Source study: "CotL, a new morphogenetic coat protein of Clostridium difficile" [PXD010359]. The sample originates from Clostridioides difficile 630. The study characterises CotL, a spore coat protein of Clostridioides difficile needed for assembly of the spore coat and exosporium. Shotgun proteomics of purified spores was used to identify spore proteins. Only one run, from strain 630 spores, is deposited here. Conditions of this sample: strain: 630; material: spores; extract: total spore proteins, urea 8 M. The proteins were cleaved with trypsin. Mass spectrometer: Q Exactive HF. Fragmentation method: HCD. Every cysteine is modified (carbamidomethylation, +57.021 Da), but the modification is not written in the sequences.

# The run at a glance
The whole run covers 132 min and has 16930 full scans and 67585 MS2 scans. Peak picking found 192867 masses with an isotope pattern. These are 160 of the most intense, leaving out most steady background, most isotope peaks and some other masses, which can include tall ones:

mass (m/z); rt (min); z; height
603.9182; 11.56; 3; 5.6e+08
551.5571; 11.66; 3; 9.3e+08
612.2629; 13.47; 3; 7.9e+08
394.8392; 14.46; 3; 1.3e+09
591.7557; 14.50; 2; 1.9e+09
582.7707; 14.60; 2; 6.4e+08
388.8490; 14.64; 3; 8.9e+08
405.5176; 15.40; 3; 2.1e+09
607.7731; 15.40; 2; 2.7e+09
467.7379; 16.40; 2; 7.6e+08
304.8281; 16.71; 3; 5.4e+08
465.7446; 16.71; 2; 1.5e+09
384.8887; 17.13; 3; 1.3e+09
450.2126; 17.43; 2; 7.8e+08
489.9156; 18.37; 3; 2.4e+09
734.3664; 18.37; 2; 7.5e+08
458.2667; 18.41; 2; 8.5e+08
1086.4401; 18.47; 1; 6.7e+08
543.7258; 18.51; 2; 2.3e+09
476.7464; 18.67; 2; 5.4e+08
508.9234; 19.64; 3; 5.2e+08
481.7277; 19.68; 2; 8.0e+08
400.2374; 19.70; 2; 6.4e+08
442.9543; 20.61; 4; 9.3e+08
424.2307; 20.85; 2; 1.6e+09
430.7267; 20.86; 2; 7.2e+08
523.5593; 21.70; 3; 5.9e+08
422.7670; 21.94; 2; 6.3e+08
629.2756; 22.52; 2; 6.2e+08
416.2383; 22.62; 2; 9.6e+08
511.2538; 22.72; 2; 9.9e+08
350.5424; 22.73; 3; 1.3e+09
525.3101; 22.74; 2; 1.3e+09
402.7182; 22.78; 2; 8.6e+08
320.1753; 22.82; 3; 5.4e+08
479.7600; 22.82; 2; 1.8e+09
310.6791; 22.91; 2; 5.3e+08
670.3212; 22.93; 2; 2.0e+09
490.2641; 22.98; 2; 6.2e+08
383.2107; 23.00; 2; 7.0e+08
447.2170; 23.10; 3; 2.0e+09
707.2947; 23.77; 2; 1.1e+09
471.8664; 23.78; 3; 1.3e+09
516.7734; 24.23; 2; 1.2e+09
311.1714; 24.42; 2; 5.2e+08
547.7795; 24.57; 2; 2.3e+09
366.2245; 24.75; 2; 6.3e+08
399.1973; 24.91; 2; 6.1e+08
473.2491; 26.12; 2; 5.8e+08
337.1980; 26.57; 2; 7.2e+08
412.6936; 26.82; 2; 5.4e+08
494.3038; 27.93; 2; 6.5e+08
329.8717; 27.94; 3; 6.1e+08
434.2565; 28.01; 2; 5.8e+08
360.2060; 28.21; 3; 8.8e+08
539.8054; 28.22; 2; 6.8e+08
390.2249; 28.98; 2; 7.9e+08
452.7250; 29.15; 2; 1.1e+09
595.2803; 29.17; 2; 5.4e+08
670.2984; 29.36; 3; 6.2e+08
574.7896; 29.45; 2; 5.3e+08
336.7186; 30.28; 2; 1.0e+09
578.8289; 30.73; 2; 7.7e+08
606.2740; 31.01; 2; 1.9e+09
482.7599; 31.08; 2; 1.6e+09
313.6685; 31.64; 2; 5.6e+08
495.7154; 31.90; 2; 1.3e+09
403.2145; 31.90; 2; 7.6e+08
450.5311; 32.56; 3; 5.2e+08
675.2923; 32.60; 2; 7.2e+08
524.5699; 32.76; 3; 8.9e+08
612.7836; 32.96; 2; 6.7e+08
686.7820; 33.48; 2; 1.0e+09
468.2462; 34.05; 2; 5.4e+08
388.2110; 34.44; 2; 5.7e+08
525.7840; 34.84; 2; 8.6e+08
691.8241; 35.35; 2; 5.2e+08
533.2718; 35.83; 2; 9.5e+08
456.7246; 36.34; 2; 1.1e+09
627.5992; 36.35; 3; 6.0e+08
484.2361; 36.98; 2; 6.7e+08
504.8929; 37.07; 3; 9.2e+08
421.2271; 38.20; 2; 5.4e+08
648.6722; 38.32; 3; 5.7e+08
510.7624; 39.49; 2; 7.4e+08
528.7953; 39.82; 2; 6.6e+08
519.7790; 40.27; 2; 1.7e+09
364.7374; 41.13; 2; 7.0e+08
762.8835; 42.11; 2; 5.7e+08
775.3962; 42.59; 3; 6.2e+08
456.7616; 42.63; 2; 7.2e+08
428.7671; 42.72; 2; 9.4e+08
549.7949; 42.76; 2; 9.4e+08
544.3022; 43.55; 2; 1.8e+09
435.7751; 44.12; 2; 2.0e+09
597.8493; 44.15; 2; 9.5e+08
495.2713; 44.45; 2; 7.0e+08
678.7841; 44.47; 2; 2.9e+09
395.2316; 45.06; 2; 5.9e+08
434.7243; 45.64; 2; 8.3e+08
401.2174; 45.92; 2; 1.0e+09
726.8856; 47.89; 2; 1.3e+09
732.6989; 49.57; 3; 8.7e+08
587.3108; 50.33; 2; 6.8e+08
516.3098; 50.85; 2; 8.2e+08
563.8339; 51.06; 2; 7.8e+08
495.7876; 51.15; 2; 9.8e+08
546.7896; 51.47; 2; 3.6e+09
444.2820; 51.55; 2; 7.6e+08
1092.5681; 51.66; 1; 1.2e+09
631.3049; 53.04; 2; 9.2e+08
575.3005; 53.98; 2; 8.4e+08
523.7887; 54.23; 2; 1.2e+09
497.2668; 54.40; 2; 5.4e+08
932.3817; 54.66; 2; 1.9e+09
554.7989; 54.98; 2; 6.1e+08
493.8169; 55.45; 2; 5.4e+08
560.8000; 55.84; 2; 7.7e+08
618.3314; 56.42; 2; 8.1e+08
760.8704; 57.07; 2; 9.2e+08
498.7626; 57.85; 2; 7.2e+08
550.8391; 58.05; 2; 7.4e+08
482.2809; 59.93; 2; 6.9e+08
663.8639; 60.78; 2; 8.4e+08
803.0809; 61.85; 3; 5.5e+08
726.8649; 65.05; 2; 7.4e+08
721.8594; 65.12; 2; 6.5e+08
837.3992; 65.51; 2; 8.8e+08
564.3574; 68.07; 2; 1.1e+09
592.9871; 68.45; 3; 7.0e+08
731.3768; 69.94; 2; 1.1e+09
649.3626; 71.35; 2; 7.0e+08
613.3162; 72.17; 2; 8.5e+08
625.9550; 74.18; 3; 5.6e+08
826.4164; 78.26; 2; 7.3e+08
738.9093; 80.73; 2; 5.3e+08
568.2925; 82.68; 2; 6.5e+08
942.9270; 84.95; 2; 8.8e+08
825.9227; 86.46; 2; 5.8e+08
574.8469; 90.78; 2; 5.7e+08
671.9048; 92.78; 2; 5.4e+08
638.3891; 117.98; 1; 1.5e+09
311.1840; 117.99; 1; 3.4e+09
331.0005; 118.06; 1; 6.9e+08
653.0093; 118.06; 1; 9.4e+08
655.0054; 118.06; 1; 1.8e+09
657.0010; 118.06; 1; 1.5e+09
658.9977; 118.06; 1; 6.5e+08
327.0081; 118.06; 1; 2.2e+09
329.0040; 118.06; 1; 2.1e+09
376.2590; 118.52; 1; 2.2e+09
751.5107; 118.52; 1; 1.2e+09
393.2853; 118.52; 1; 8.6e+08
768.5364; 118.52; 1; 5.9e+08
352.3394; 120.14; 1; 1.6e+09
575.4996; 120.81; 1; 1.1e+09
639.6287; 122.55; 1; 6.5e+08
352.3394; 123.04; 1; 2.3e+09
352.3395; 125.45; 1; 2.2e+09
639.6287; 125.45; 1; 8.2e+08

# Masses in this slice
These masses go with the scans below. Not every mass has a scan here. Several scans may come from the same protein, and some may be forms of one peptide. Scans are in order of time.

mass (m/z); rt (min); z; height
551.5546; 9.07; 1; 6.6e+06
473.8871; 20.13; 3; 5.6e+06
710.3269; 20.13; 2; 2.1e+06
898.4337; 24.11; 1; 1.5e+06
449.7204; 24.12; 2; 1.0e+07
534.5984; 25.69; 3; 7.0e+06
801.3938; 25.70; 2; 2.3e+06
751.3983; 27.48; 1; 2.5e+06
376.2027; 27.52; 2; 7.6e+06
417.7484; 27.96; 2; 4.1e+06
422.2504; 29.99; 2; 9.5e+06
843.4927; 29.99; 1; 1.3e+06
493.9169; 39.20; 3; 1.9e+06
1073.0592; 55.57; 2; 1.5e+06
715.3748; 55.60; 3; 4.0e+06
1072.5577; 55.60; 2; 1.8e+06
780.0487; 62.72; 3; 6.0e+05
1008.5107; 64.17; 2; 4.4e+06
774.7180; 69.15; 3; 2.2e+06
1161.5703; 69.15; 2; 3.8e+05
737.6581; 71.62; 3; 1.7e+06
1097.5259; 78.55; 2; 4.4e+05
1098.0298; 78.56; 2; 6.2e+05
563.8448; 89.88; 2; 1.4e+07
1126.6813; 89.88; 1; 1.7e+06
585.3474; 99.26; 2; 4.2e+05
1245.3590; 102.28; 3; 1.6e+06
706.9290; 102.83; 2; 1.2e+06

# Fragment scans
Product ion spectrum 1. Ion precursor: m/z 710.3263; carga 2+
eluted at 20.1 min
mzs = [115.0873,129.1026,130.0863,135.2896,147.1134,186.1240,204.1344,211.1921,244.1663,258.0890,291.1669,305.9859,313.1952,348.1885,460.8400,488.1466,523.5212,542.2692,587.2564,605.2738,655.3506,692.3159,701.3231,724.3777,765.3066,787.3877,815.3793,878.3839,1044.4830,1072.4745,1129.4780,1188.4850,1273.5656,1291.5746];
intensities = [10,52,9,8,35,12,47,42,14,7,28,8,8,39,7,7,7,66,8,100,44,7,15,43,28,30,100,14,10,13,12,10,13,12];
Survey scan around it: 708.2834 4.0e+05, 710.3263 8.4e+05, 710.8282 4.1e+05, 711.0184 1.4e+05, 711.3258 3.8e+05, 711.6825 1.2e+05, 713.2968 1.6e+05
Candidate peptides: {"VGRNDLCPCGSGK": "very high"}
Peak identities: {"y1": 147.11, "y2": 204.13, "y3": 291.17, "y4": 348.19, "y6": 605.27, "y7": 765.31, "y8": 878.38, "b3": 313.20, "b5": 542.27, "b6": 655.35, "b7": 815.38, "b9": 1072.47, "b10": 1129.48, "b12": 1273.57, "y1-NH3": 130.09, "y2-H2O": 186.12, "y6-H2O": 587.26, "a2": 129.10, "a7": 787.39, "p-H2O++": 701.32, "int. CP": 258.09}

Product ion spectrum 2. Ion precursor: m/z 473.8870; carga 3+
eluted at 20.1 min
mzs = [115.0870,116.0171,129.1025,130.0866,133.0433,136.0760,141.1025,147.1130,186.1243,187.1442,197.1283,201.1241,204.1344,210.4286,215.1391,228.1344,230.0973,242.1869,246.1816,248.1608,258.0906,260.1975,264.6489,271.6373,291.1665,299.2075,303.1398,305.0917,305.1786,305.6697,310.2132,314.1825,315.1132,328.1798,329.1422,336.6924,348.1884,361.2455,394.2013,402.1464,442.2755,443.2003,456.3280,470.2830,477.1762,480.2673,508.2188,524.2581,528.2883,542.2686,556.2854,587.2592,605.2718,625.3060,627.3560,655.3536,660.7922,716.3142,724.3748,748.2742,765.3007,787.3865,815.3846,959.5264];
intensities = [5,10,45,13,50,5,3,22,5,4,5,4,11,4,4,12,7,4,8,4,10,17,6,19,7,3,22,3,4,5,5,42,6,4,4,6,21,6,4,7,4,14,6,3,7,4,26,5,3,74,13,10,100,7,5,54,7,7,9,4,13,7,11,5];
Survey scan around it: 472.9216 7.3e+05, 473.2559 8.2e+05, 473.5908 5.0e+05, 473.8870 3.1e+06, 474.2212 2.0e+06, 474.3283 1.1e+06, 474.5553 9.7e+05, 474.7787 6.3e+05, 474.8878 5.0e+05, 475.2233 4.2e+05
Same neutral mass as scan 1, in a different charge state and at about the same time. Recurring here: scan 1's b6, b7, y1, y2, y3, y4, y6 and y7.
Candidate peptides: {"VGRNDLCPCGSGK": "very high"}
Peak identities: {"y1": 147.11, "y2": 204.13, "y3": 291.17, "y4": 348.19, "y5": 508.22, "y6": 605.27, "y6++": 303.14, "y7": 765.30, "y12++": 660.79, "b5": 542.27, "b5++": 271.64, "b6": 655.35, "b6++": 328.18, "b7": 815.38, "y1-NH3": 130.09, "y2-H2O": 186.12, "y6-H2O": 587.26, "y7-NH3": 748.27, "b5-H2O": 524.26, "a2": 129.10, "a6": 627.36, "a7": 787.39, "int. CP-CO": 230.10, "int. CP": 258.09, "int. CGS": 305.09, "int. PCG": 315.11, "int. PCGS": 402.15, "int. GRND": 443.20, "imm C(cam)": 133.04}

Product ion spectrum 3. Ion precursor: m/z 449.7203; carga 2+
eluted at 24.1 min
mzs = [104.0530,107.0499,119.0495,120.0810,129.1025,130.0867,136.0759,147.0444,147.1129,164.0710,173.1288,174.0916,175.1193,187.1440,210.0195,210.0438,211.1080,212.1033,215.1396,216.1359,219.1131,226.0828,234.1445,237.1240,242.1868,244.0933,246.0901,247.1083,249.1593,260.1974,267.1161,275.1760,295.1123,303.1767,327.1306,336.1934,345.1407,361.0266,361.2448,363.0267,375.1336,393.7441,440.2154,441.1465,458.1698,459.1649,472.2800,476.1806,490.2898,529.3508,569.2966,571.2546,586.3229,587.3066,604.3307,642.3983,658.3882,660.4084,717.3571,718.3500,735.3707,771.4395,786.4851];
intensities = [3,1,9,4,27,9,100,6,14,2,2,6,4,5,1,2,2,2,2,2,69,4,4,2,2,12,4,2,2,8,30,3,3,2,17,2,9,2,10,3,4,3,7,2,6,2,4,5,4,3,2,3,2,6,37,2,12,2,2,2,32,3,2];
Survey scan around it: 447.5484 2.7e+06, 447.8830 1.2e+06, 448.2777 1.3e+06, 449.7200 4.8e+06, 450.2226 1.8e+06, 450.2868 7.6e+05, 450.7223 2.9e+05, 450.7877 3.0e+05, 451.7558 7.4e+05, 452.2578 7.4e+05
Candidate peptides: {"YMNETIK": "very high"}
Peak identities: {"y1": 147.11, "y2": 260.20, "y3": 361.24, "y4": 490.29, "y5": 604.33, "y6": 735.37, "b2": 295.11, "y1-H2O": 129.10, "y1-NH3": 130.09, "y2-H2O": 242.19, "y4-H2O": 472.28, "y5-H2O": 586.32, "y5-NH3": 587.31, "y6-H2O": 717.36, "y6-NH3": 718.35, "a2": 267.12, "int. TI-CO": 187.14, "int. TI": 215.14, "int. NE-H2O": 226.08, "int. NE": 244.09, "int. MN": 246.09, "int. NET-H2O": 327.13, "int. NET": 345.14, "int. MNE": 375.13, "int. MNET": 476.18, "imm M": 104.05, "imm Y": 136.08}

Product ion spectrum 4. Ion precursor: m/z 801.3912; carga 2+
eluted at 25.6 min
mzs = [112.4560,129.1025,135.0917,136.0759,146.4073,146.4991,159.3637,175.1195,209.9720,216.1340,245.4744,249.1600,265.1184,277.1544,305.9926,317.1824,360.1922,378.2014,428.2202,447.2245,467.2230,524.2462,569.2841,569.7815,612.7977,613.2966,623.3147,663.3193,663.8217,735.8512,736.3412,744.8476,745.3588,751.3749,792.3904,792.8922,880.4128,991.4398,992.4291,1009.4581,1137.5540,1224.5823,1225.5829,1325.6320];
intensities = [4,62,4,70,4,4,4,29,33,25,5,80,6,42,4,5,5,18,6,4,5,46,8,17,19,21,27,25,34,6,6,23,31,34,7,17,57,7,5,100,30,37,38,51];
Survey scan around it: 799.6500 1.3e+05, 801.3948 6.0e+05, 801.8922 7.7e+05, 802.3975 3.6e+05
Candidate peptides: {"IYTSKEEQVGYER": "very high"}
Peak identities: {"y1": 175.12, "y3": 467.22, "y4": 524.25, "y5": 623.31, "y6": 751.37, "y7": 880.41, "y8": 1009.46, "y9": 1137.55, "y9++": 569.28, "y10": 1224.58, "y10++": 612.80, "y11": 1325.63, "y11++": 663.32, "y12++": 744.85, "b2": 277.15, "b3": 378.20, "y8-H2O": 991.44, "y8-NH3": 992.43, "y12-H2O++": 735.85, "y12-NH3++": 736.34, "b3-H2O": 360.19, "b4-H2O": 447.22, "a2": 249.16, "p-H2O++": 792.39, "int. SK": 216.13, "int. YT": 265.12, "int. TSK": 317.18, "imm Y": 136.08, "y10++ 13C": 613.30, "y11++ 13C": 663.82, "y10 13C": 1225.58}

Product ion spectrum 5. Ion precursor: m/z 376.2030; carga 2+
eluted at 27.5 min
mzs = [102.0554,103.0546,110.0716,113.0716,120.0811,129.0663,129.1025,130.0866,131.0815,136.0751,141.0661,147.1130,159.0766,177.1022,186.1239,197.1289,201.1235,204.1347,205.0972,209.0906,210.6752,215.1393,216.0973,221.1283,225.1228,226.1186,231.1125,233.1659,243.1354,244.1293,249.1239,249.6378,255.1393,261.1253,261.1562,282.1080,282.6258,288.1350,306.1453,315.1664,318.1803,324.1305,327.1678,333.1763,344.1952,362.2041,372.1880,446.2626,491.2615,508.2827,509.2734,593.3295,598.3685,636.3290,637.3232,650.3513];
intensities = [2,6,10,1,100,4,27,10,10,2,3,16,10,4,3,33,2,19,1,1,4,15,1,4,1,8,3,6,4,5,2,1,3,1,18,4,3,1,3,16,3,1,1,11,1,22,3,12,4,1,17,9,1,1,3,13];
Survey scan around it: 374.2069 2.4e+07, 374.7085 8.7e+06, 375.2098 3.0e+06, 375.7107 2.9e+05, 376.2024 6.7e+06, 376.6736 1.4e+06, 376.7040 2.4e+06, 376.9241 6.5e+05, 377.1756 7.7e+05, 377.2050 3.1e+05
Candidate peptides: {"TGFIEGK": "very high"}
Peak identities: {"y1": 147.11, "y2": 204.13, "y3": 333.18, "y4": 446.26, "y5": 593.33, "y6": 650.35, "b2": 159.08, "b3": 306.15, "y1-H2O": 129.10, "y1-NH3": 130.09, "y2-H2O": 186.12, "y3-H2O": 315.17, "b2-H2O": 141.07, "b3-H2O": 288.14, "a2": 131.08, "int. GF-CO": 177.10, "int. GF": 205.10, "int. IE-CO": 215.14, "int. IE-H2O": 225.12, "int. IE": 243.14, "int. GFI": 318.18, "imm E": 102.06, "imm F": 120.08}

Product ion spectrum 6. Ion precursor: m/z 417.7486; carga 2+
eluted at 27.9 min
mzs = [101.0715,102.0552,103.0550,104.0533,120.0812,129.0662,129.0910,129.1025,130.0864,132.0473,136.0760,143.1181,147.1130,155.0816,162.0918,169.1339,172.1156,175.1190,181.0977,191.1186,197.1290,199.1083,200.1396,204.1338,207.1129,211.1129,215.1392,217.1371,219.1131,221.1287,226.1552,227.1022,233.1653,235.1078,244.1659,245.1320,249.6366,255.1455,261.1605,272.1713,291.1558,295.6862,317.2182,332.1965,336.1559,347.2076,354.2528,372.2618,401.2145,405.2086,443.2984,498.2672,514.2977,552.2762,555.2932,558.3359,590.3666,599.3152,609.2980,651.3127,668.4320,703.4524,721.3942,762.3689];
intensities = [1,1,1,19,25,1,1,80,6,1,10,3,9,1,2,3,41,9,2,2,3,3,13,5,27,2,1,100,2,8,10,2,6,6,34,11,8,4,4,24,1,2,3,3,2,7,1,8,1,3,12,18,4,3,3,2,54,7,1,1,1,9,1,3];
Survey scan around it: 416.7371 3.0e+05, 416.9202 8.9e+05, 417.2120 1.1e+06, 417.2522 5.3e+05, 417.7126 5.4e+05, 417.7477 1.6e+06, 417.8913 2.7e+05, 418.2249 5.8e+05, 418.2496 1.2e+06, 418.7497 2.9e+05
Candidate peptides: {"MIFAKPK": "very high"}
Peak identities: {"y1": 147.11, "y2": 244.17, "y3": 372.26, "y4": 443.30, "y5": 590.37, "y5++": 295.69, "y6": 703.45, "b2": 245.13, "y1-H2O": 129.10, "y1-NH3": 130.09, "y2-H2O": 226.16, "y3-H2O": 354.25, "a2": 217.14, "int. FA-CO": 191.12, "int. AK": 200.14, "int. FA": 219.11, "int. IF-CO": 233.17, "int. IF": 261.16, "int. IFA": 332.20, "int. FAK": 347.21, "imm M": 104.05, "imm F": 120.08}

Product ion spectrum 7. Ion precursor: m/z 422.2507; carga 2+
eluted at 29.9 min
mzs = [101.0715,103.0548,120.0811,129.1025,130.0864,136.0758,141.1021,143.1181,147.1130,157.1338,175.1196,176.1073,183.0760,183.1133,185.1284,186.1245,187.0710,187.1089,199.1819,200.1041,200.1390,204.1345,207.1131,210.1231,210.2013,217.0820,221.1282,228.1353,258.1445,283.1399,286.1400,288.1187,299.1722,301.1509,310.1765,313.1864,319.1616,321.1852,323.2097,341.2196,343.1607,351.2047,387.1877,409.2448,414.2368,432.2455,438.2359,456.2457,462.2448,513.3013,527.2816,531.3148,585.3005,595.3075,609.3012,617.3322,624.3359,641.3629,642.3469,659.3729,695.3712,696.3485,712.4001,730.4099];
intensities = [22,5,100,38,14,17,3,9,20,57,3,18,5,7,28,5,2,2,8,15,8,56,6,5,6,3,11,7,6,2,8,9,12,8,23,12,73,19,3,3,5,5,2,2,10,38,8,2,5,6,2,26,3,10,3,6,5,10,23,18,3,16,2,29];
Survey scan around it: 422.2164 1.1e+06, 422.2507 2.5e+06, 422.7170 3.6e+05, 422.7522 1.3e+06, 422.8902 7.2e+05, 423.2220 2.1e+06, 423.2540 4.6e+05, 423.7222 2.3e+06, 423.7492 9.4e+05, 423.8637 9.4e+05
Candidate peptides: {"LAQVLN(+0.98)GK": "very high"}
Peak identities: {"y1": 147.11, "y2": 204.13, "y3": 319.16, "y4": 432.25, "y5": 531.31, "y6": 659.37, "y7": 730.41, "b2": 185.13, "b3": 313.19, "y1-H2O": 129.10, "y1-NH3": 130.09, "y2-H2O": 186.12, "y2-NH3": 187.11, "y3-H2O": 301.15, "y4-H2O": 414.24, "y6-NH3": 642.35, "a2": 157.13, "int. AQ": 200.10, "int. QV-CO": 200.14, "int. QV": 228.14, "int. LN(+0.98)G": 286.14, "int. AQV": 299.17, "int. QVL": 341.22, "int. QVLN(+0.98)": 456.25, "imm Q": 101.07}

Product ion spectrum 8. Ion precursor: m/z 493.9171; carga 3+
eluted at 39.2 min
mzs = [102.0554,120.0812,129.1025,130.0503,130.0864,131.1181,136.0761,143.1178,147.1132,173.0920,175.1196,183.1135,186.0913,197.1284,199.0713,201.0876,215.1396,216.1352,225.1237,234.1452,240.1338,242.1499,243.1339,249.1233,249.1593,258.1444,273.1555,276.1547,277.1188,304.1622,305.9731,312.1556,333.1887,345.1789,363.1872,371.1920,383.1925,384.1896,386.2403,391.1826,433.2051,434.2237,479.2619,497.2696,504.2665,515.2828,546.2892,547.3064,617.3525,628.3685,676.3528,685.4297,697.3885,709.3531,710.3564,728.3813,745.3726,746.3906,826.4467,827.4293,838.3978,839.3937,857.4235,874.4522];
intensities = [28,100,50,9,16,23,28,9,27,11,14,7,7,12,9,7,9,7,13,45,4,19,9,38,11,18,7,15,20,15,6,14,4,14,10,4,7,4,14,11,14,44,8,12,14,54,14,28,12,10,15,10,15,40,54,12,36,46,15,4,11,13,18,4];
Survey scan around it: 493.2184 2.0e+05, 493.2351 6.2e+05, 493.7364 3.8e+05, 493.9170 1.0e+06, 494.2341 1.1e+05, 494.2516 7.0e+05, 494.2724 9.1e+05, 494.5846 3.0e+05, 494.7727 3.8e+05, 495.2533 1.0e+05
Candidate peptides: no reliable match

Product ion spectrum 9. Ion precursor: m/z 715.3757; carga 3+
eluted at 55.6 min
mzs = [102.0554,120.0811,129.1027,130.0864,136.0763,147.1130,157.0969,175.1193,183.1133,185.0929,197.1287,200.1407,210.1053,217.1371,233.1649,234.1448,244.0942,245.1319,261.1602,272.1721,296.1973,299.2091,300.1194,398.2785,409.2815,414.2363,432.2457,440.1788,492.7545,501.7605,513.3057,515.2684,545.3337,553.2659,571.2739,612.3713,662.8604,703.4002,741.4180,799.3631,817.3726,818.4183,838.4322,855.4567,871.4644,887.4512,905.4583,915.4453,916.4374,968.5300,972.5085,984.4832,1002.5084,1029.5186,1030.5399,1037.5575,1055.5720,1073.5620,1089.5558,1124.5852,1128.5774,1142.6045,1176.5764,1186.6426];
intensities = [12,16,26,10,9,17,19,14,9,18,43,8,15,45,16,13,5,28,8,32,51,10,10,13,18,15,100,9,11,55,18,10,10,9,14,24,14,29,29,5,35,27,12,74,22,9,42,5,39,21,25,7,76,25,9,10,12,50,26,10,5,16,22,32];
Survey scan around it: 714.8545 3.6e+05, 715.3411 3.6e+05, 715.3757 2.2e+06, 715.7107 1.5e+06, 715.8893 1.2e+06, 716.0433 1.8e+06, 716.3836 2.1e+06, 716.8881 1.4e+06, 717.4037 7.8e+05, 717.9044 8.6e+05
Candidate peptides: {"KAVVDVENLSSPSDGTLPTSK": "very high"}
Peak identities: {"y1": 147.11, "y2": 234.14, "y4": 432.25, "y5": 545.33, "y7": 703.40, "y8": 818.42, "y9": 905.46, "y10": 1002.51, "y10++": 501.76, "y11": 1089.56, "y12": 1176.58, "b2": 200.14, "b3": 299.21, "b4": 398.28, "b5": 513.31, "b6": 612.37, "b7": 741.42, "b8": 855.46, "b9": 968.53, "b10": 1055.57, "b11": 1142.60, "y1-H2O": 129.10, "y1-NH3": 130.09, "y4-H2O": 414.24, "y9-H2O": 887.45, "y10-H2O++": 492.75, "b2-NH3": 183.11, "b8-NH3": 838.43, "b10-H2O": 1037.56, "b11-H2O": 1124.59, "int. SP-CO": 157.10, "int. SP": 185.09, "int. EN": 244.09, "int. PSD": 300.12, "int. PSDGTL": 571.27, "imm E": 102.06}

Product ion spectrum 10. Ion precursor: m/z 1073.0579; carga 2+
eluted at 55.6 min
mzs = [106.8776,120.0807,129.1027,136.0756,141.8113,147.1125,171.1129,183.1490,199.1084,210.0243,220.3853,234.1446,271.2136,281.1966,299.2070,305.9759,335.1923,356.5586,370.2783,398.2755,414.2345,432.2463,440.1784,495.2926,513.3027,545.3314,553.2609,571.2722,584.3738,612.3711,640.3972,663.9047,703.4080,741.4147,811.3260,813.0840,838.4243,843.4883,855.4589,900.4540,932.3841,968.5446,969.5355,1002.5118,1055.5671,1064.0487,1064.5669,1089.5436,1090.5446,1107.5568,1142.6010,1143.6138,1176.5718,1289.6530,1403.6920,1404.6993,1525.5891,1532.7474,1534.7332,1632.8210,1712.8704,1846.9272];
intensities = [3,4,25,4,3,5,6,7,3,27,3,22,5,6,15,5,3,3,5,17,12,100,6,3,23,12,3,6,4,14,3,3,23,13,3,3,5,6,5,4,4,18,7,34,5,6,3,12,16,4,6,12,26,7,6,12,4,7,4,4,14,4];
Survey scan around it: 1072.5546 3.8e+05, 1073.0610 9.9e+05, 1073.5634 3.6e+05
Candidate peptides: {"KAVVDVENLSSPSDGTLPTSK with an M+1 precursor": "very high"}
Peak identities: {"y1": 147.11, "y2": 234.14, "y3": 335.19, "y4": 432.25, "y5": 545.33, "y7": 703.41, "y10": 1002.51, "y11": 1089.54, "y12": 1176.57, "y13": 1289.65, "y14": 1403.69, "y15": 1532.75, "b3": 299.21, "b4": 398.28, "b5": 513.30, "b6": 612.37, "b7": 741.41, "b8": 855.46, "b9": 968.54, "b10": 1055.57, "b11": 1142.60, "b17": 1712.87, "y1-H2O": 129.10, "y4-H2O": 414.23, "b3-H2O": 281.20, "b5-H2O": 495.29, "b8-NH3": 838.42, "a3": 271.21, "a4": 370.28, "a6": 584.37, "p-NH3++": 1064.05, "int. AV": 171.11, "int. PT": 199.11, "int. PSDGTL": 571.27, "y11 13C": 1090.54, "b11 13C": 1143.61, "y14 13C": 1404.70}

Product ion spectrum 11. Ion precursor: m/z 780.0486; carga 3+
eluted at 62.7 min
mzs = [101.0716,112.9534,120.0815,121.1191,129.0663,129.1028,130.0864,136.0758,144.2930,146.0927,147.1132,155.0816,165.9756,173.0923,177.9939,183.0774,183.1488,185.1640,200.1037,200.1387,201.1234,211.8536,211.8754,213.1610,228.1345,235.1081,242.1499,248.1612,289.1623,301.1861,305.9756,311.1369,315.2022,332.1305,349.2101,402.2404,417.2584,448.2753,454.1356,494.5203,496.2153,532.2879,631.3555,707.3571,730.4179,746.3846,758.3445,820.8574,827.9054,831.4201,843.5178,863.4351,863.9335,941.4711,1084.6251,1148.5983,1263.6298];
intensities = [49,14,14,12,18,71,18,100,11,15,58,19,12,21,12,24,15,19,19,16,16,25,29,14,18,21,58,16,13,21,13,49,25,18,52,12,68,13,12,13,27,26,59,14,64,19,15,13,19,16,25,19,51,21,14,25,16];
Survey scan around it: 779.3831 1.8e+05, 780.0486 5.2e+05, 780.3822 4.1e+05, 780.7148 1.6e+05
Candidate peptides: {"EAQQGVAYLDDGTM(+15.99)IVVDGGRK": "very high"}
Peak identities: {"y1": 147.11, "y4": 417.26, "y5": 532.29, "y6": 631.36, "y7": 730.42, "y8": 843.52, "y11": 1148.60, "y12": 1263.63, "y14++": 746.38, "y15++": 827.91, "y16++": 863.44, "y18++": 941.47, "y1-H2O": 129.10, "y1-NH3": 130.09, "b2-H2O": 183.08, "b3-H2O": 311.14, "b5-H2O": 496.22, "a2": 173.09, "int. IV-CO": 185.16, "int. AQ": 200.10, "int. IV": 213.16, "int. GVA": 228.13, "int. AY": 235.11, "imm Q": 101.07, "imm Y": 136.08}

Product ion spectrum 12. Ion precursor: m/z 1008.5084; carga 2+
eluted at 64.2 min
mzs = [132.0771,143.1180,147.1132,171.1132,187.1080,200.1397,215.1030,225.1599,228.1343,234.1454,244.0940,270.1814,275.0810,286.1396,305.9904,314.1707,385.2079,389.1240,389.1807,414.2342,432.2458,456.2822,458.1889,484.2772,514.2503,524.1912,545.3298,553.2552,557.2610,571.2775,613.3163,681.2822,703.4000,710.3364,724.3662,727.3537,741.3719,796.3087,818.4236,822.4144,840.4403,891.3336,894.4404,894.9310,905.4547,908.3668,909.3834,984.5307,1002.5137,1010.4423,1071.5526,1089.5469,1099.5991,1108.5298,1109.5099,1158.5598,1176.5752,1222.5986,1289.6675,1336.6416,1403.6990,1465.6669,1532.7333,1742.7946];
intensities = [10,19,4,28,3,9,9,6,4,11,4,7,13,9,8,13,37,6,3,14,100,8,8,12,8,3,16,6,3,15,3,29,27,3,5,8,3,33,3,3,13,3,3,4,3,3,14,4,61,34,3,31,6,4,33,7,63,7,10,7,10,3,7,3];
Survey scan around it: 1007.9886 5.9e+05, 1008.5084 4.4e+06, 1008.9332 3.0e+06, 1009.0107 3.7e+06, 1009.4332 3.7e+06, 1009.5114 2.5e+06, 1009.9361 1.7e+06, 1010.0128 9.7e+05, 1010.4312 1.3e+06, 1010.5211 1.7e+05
Compared with scan 9, the neutral mass is about 128.10 Da lighter. Shared peaks include that scan's y4, y5, y7, y8, y9, y10, y11 and y12. Shifted by that mass: that scan's b4 to 270.18 (b3 here), b5 to 385.21 (b4 here), b6 to 484.28 (b5 here), b7 to 613.32 (b6 here), b8 to 727.35 (b7 here).
Candidate peptides: {"AVVDVENLSSPSDGTLPTSK": "very high"}
Peak identities: {"y1": 147.11, "y2": 234.15, "y4": 432.25, "y5": 545.33, "y7": 703.40, "y8": 818.42, "y9": 905.45, "y10": 1002.51, "y11": 1089.55, "y12": 1176.58, "y13": 1289.67, "y14": 1403.70, "y15": 1532.73, "b2": 171.11, "b3": 270.18, "b4": 385.21, "b5": 484.28, "b6": 613.32, "b7": 727.35, "b8": 840.44, "y4-H2O": 414.23, "y12-H2O": 1158.56, "b7-NH3": 710.34, "a2": 143.12, "a5": 456.28, "int. VD-CO": 187.11, "int. NL-CO": 200.14, "int. VD": 215.10, "int. NL": 228.13, "int. EN": 244.09, "int. PTS": 286.14, "int. VVD": 314.17, "int. DVEN": 458.19}

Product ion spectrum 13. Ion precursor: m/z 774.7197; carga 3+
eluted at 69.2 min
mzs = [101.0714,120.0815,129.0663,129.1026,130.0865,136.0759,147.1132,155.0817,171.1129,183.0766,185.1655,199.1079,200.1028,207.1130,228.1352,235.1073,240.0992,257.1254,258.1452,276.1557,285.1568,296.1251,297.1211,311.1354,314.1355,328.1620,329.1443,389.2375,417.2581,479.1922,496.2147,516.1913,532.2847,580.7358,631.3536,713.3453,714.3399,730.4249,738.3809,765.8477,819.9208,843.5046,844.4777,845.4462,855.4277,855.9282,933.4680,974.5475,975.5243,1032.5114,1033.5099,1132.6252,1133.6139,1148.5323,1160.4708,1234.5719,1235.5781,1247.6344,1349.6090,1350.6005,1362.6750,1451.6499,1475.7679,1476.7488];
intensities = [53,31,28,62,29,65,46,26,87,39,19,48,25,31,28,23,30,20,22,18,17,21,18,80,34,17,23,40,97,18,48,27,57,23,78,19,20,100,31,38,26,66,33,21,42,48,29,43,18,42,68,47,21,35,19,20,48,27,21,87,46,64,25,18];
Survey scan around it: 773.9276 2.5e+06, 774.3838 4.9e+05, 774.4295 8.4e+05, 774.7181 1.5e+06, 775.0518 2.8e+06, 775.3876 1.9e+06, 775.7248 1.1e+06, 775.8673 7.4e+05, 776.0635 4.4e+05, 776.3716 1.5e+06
Relative to scan 11, the neutral mass is about 15.99 Da lighter. Recurring here: scan 11's y1, y4, y5, y6, y7 and y8. Shifted by that mass, divided by the ion's charge: scan 11's y11 to 1132.63, y12 to 1247.63, y14++ to 738.38, y15++ to 819.92, y16++ to 855.43.
Candidate peptides: {"EAQQGVAYLDDGTMIVVDGGRK": "very high"}
Peak identities: {"y1": 147.11, "y4": 417.26, "y5": 532.28, "y6": 631.35, "y7": 730.42, "y8": 843.50, "y9": 974.55, "y11": 1132.63, "y12": 1247.63, "y13": 1362.68, "y14": 1475.77, "y14++": 738.38, "y15++": 819.92, "y16++": 855.43, "y18++": 933.47, "b3": 329.14, "y1-H2O": 129.10, "y1-NH3": 130.09, "b2-H2O": 183.08, "b3-H2O": 311.14, "b5-H2O": 496.21, "int. VA": 171.11, "int. AQ": 200.10, "int. AY-CO": 207.11, "int. GVA": 228.14, "int. AY": 235.11, "int. QQ": 257.13, "int. QGV": 285.16, "int. AQQ": 328.16, "imm Q": 101.07, "imm Y": 136.08, "y16++ 13C": 855.93}

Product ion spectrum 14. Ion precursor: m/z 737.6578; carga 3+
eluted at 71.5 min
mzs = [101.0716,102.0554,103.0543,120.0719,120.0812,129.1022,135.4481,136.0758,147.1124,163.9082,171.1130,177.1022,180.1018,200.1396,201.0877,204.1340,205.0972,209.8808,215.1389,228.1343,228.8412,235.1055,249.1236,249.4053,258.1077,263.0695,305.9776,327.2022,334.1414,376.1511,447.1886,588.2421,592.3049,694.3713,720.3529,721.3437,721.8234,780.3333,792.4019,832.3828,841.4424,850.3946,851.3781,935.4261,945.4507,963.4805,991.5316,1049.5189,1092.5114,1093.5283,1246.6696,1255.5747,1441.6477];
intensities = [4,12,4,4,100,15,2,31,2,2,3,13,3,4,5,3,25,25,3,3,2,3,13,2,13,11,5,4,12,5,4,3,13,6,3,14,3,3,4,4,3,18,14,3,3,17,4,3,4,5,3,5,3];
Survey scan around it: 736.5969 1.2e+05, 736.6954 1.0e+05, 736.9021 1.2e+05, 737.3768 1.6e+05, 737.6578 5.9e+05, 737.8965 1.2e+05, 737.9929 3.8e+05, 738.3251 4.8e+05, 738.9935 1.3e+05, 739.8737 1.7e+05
Candidate peptides: unknown

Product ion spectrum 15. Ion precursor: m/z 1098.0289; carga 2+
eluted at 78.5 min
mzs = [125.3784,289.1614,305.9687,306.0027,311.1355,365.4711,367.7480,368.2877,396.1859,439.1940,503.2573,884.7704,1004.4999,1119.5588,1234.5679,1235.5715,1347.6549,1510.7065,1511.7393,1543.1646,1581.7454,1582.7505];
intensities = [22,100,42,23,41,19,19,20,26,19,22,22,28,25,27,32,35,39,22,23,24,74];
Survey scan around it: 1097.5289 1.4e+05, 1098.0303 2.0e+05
Candidate peptides: {"EAQQGVAYLDDGTMIVVDGGR with an M+1 precursor": "high"}
Peak identities: {"y3": 289.16, "y5": 503.26, "y10": 1004.50, "y11": 1119.56, "y12": 1234.57, "y13": 1347.65, "y14": 1510.71, "y15": 1581.75, "b3-H2O": 311.14, "b4-H2O": 439.19, "y12 13C": 1235.57, "y15 13C": 1582.75}

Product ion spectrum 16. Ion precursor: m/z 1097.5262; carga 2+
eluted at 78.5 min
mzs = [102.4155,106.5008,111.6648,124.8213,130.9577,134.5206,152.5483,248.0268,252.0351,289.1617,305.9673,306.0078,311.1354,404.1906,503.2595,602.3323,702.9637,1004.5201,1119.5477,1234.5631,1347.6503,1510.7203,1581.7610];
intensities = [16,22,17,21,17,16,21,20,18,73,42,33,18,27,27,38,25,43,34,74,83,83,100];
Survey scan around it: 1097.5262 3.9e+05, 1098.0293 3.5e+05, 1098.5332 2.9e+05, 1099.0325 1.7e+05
Against scan 13, the neutral mass is about 128.10 Da lighter. Shifted by that mass: that scan's y4 to 289.16 (y3 here), y5 to 404.19 (y4 here), y6 to 503.26 (y5 here), y7 to 602.33 (y6 here), y11 to 1004.52 (y10 here).
Candidate peptides: {"EAQQGVAYLDDGTMIVVDGGR": "very high"}
Peak identities: {"y3": 289.16, "y4": 404.19, "y5": 503.26, "y6": 602.33, "y10": 1004.52, "y11": 1119.55, "y12": 1234.56, "y13": 1347.65, "y14": 1510.72, "y15": 1581.76, "b3-H2O": 311.14}

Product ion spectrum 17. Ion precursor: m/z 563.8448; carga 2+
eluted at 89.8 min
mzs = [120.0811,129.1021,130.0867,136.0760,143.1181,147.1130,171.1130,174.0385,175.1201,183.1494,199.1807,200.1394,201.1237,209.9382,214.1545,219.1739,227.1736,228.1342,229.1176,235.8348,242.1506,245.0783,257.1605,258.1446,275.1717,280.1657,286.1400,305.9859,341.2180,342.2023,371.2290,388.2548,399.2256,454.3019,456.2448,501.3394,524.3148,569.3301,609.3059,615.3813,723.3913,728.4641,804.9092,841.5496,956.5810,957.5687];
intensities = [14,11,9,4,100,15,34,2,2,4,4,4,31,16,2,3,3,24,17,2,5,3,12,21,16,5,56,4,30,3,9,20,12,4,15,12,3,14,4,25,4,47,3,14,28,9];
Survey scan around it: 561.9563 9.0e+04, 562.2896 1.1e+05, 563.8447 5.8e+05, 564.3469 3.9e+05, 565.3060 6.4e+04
Candidate peptides: {"GLDILNIIQK": "very high"}
Peak identities: {"y1": 147.11, "y2": 275.17, "y3": 388.25, "y4": 501.34, "y5": 615.38, "y6": 728.46, "y7": 841.55, "y8": 956.58, "b2": 171.11, "b3": 286.14, "b4": 399.23, "y1-H2O": 129.10, "y1-NH3": 130.09, "y2-H2O": 257.16, "y3-NH3": 371.23, "a2": 143.12, "a3": 258.14, "int. IL-CO": 199.18, "int. LN-CO": 200.14, "int. LD-CO": 201.12, "int. IQ-CO": 214.15, "int. IL": 227.17, "int. LN": 228.13, "int. LD": 229.12, "int. IQ": 242.15, "int. ILN": 341.22, "int. LDI": 342.20, "int. ILNI": 454.30, "int. DILN": 456.24}

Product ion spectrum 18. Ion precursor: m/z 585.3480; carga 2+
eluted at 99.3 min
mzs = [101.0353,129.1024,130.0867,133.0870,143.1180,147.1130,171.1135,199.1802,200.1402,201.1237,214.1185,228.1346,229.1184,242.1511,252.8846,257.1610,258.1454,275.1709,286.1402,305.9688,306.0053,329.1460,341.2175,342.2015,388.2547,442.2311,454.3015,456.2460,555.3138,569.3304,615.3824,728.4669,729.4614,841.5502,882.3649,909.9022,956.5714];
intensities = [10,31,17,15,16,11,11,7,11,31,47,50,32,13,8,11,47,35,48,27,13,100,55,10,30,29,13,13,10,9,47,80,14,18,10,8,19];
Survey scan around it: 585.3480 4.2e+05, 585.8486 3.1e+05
Against scan 17, the neutral mass is about 43.01 Da heavier. Shared peaks include scan 17's y1, y2, y3, y5, y6, y7 and y8. Shifted by that mass: that scan's b2 to 214.12, b3 to 329.15, b4 to 442.23.
Candidate peptides: {"(+43.01)-GLDILNIIQK": "high"}
Peak identities: {"y1": 147.11, "y2": 275.17, "y3": 388.25, "y5": 615.38, "y6": 728.47, "y7": 841.55, "y8": 956.57, "b1": 101.04, "b2": 214.12, "b3": 329.15, "b4": 442.23, "b5": 555.31, "y1-H2O": 129.10, "y1-NH3": 130.09, "y2-H2O": 257.16, "y2-NH3": 258.15, "int. LN-CO": 200.14, "int. LD-CO": 201.12, "int. LN": 228.13, "int. LD": 229.12, "int. IQ": 242.15, "int. ILN": 341.22, "int. LDI": 342.20, "int. ILNI": 454.30, "int. DILN": 456.25}

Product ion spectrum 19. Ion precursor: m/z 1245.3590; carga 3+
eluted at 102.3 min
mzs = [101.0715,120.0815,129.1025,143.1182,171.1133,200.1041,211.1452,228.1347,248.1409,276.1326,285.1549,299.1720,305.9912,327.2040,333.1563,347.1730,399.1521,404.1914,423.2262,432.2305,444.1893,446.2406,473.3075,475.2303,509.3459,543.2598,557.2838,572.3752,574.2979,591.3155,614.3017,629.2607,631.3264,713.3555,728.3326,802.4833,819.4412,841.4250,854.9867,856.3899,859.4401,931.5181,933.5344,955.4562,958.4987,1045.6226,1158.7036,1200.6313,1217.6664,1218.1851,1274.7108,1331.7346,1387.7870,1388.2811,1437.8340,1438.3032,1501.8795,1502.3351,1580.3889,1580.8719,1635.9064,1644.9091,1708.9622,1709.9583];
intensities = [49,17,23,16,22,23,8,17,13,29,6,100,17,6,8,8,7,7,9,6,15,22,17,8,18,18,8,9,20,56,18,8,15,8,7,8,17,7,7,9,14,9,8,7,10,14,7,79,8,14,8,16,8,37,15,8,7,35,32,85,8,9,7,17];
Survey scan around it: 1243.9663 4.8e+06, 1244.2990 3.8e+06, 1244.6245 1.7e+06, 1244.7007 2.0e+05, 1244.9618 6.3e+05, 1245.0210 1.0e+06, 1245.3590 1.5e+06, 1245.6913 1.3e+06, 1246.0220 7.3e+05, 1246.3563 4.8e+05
Candidate peptides: {"VAQFQGVEVLNINELAN(+0.98)AIKPVAIPGEDMVVQVVK with an M+1 precursor": "low", "VAQFQGVEVLNIN(+0.98)ELANAIKPVAIPGEDMVVQVVK with an M+1 precursor": "very low", "VAQFQGVEVLN(+0.98)INELANAIKPVAIPGEDMVVQVVK with an M+1 precursor": "very low"}
Peak identities for the leading candidate: {"y4": 473.31, "y5": 572.38, "y7": 802.48, "y11": 1200.63, "y15": 1580.87, "y16": 1708.96, "y16++": 854.99, "y23++": 1218.19, "y24++": 1274.71, "y25++": 1331.73, "y26++": 1388.28, "y28++": 1502.34, "y30++": 1580.39, "b2": 171.11, "b3": 299.17, "b4": 446.24, "b5": 574.30, "b6": 631.33, "b8": 859.44, "b9": 958.50, "y1-H2O": 129.10, "y31-NH3++": 1635.91, "b6-NH3": 614.30, "b7-NH3": 713.36, "b8-H2O": 841.43, "a2": 143.12, "int. AQ": 200.10, "int. IP": 211.15, "int. LN": 228.13, "int. QF-CO": 248.14, "int. QF": 276.13, "int. QGV": 285.15, "int. VLN": 327.20, "int. FQG": 333.16, "int. AQF": 347.17, "int. PGED": 399.15, "int. QFQ": 404.19, "int. AQFQ": 475.23, "int. PGEDMV": 629.26, "imm Q": 101.07, "imm F": 120.08, "y16 13C": 1709.96}

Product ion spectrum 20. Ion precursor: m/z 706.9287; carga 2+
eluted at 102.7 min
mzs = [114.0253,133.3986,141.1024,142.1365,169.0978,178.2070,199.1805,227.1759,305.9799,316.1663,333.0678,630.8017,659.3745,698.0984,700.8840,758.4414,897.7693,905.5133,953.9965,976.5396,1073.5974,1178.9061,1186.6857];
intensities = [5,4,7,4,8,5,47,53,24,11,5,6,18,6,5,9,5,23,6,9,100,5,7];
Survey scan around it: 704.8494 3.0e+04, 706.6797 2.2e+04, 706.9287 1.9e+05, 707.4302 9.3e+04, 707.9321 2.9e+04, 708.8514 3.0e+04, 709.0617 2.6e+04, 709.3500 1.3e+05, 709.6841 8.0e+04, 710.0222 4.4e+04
Candidate peptides: {"LIIPAFVLEELR": "very high"}
Peak identities: {"y5": 659.37, "y6": 758.44, "y7": 905.51, "y8": 976.54, "y9": 1073.60, "y10": 1186.69, "b2": 227.18, "a2": 199.18, "int. PA-CO": 141.10, "int. PA": 169.10, "int. PAF": 316.17}

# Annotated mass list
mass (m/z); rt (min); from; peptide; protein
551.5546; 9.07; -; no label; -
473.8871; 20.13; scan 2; VGRNDLCPCGSGK; secA1
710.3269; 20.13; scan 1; VGRNDLCPCGSGK; secA1
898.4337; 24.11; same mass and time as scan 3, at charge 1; YMNETIK; Membrane protein (Q18CB1)
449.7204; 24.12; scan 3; YMNETIK; Membrane protein (Q18CB1)
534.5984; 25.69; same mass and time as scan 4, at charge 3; IYTSKEEQVGYER; secA1
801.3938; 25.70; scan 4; IYTSKEEQVGYER; secA1
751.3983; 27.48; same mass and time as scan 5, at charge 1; TGFIEGK; Membrane protein (Q18CB1)
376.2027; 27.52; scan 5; TGFIEGK; Membrane protein (Q18CB1)
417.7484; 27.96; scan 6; MIFAKPK; Membrane protein (Q18CB1)
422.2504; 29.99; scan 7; LAQVLN(+0.98)GK; Membrane protein (Q18CB1)
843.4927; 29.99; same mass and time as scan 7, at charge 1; LAQVLN(+0.98)GK; Membrane protein (Q18CB1)
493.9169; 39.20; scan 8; no label; -
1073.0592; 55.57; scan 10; KAVVDVENLSSPSDGTLPTSK with an M+1 precursor; secA1
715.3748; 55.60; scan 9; KAVVDVENLSSPSDGTLPTSK; secA1
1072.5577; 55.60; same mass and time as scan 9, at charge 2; KAVVDVENLSSPSDGTLPTSK; secA1
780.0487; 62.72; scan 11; EAQQGVAYLDDGTM(+15.99)IVVDGGRK; Membrane protein (Q18CB1)
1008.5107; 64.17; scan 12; AVVDVENLSSPSDGTLPTSK; secA1
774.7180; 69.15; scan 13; EAQQGVAYLDDGTMIVVDGGRK; Membrane protein (Q18CB1)
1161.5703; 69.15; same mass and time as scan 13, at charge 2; EAQQGVAYLDDGTMIVVDGGRK; Membrane protein (Q18CB1)
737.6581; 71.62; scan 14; no label; -
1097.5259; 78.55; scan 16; EAQQGVAYLDDGTMIVVDGGR; Membrane protein (Q18CB1)
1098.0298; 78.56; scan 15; EAQQGVAYLDDGTMIVVDGGR with an M+1 precursor; Membrane protein (Q18CB1)
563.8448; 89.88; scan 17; GLDILNIIQK; Membrane protein (Q18CB1)
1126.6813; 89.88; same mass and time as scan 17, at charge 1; GLDILNIIQK; Membrane protein (Q18CB1)
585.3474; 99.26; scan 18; (+43.01)-GLDILNIIQK; Membrane protein (Q18CB1)
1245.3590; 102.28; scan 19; VAQFQGVEVLNINELAN(+0.98)AIKPVAIPGEDMVVQVVK with an M+1 precursor (uncertain); Membrane protein (Q18CB1)
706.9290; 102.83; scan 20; LIIPAFVLEELR; Membrane protein (Q18CB1)

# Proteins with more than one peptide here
- Scans 1, 2, 4, 9, 10 and 12: 4 peptides of Protein translocase subunit SecA 1 (secA1, Q18CN0). These scans cover residues 751-763, 843-863 and 871-883 of its 891 residues.
- Scans 3, 5, 6, 7, 11, 13, 15, 16, 17, 18, 19 and 20: 9 peptides of Membrane protein (CD630_00290, Q18CB1). These scans cover residues 189-207, 224-233, 259-266, 277-311, 315-343 and 357-363 of its 364 residues.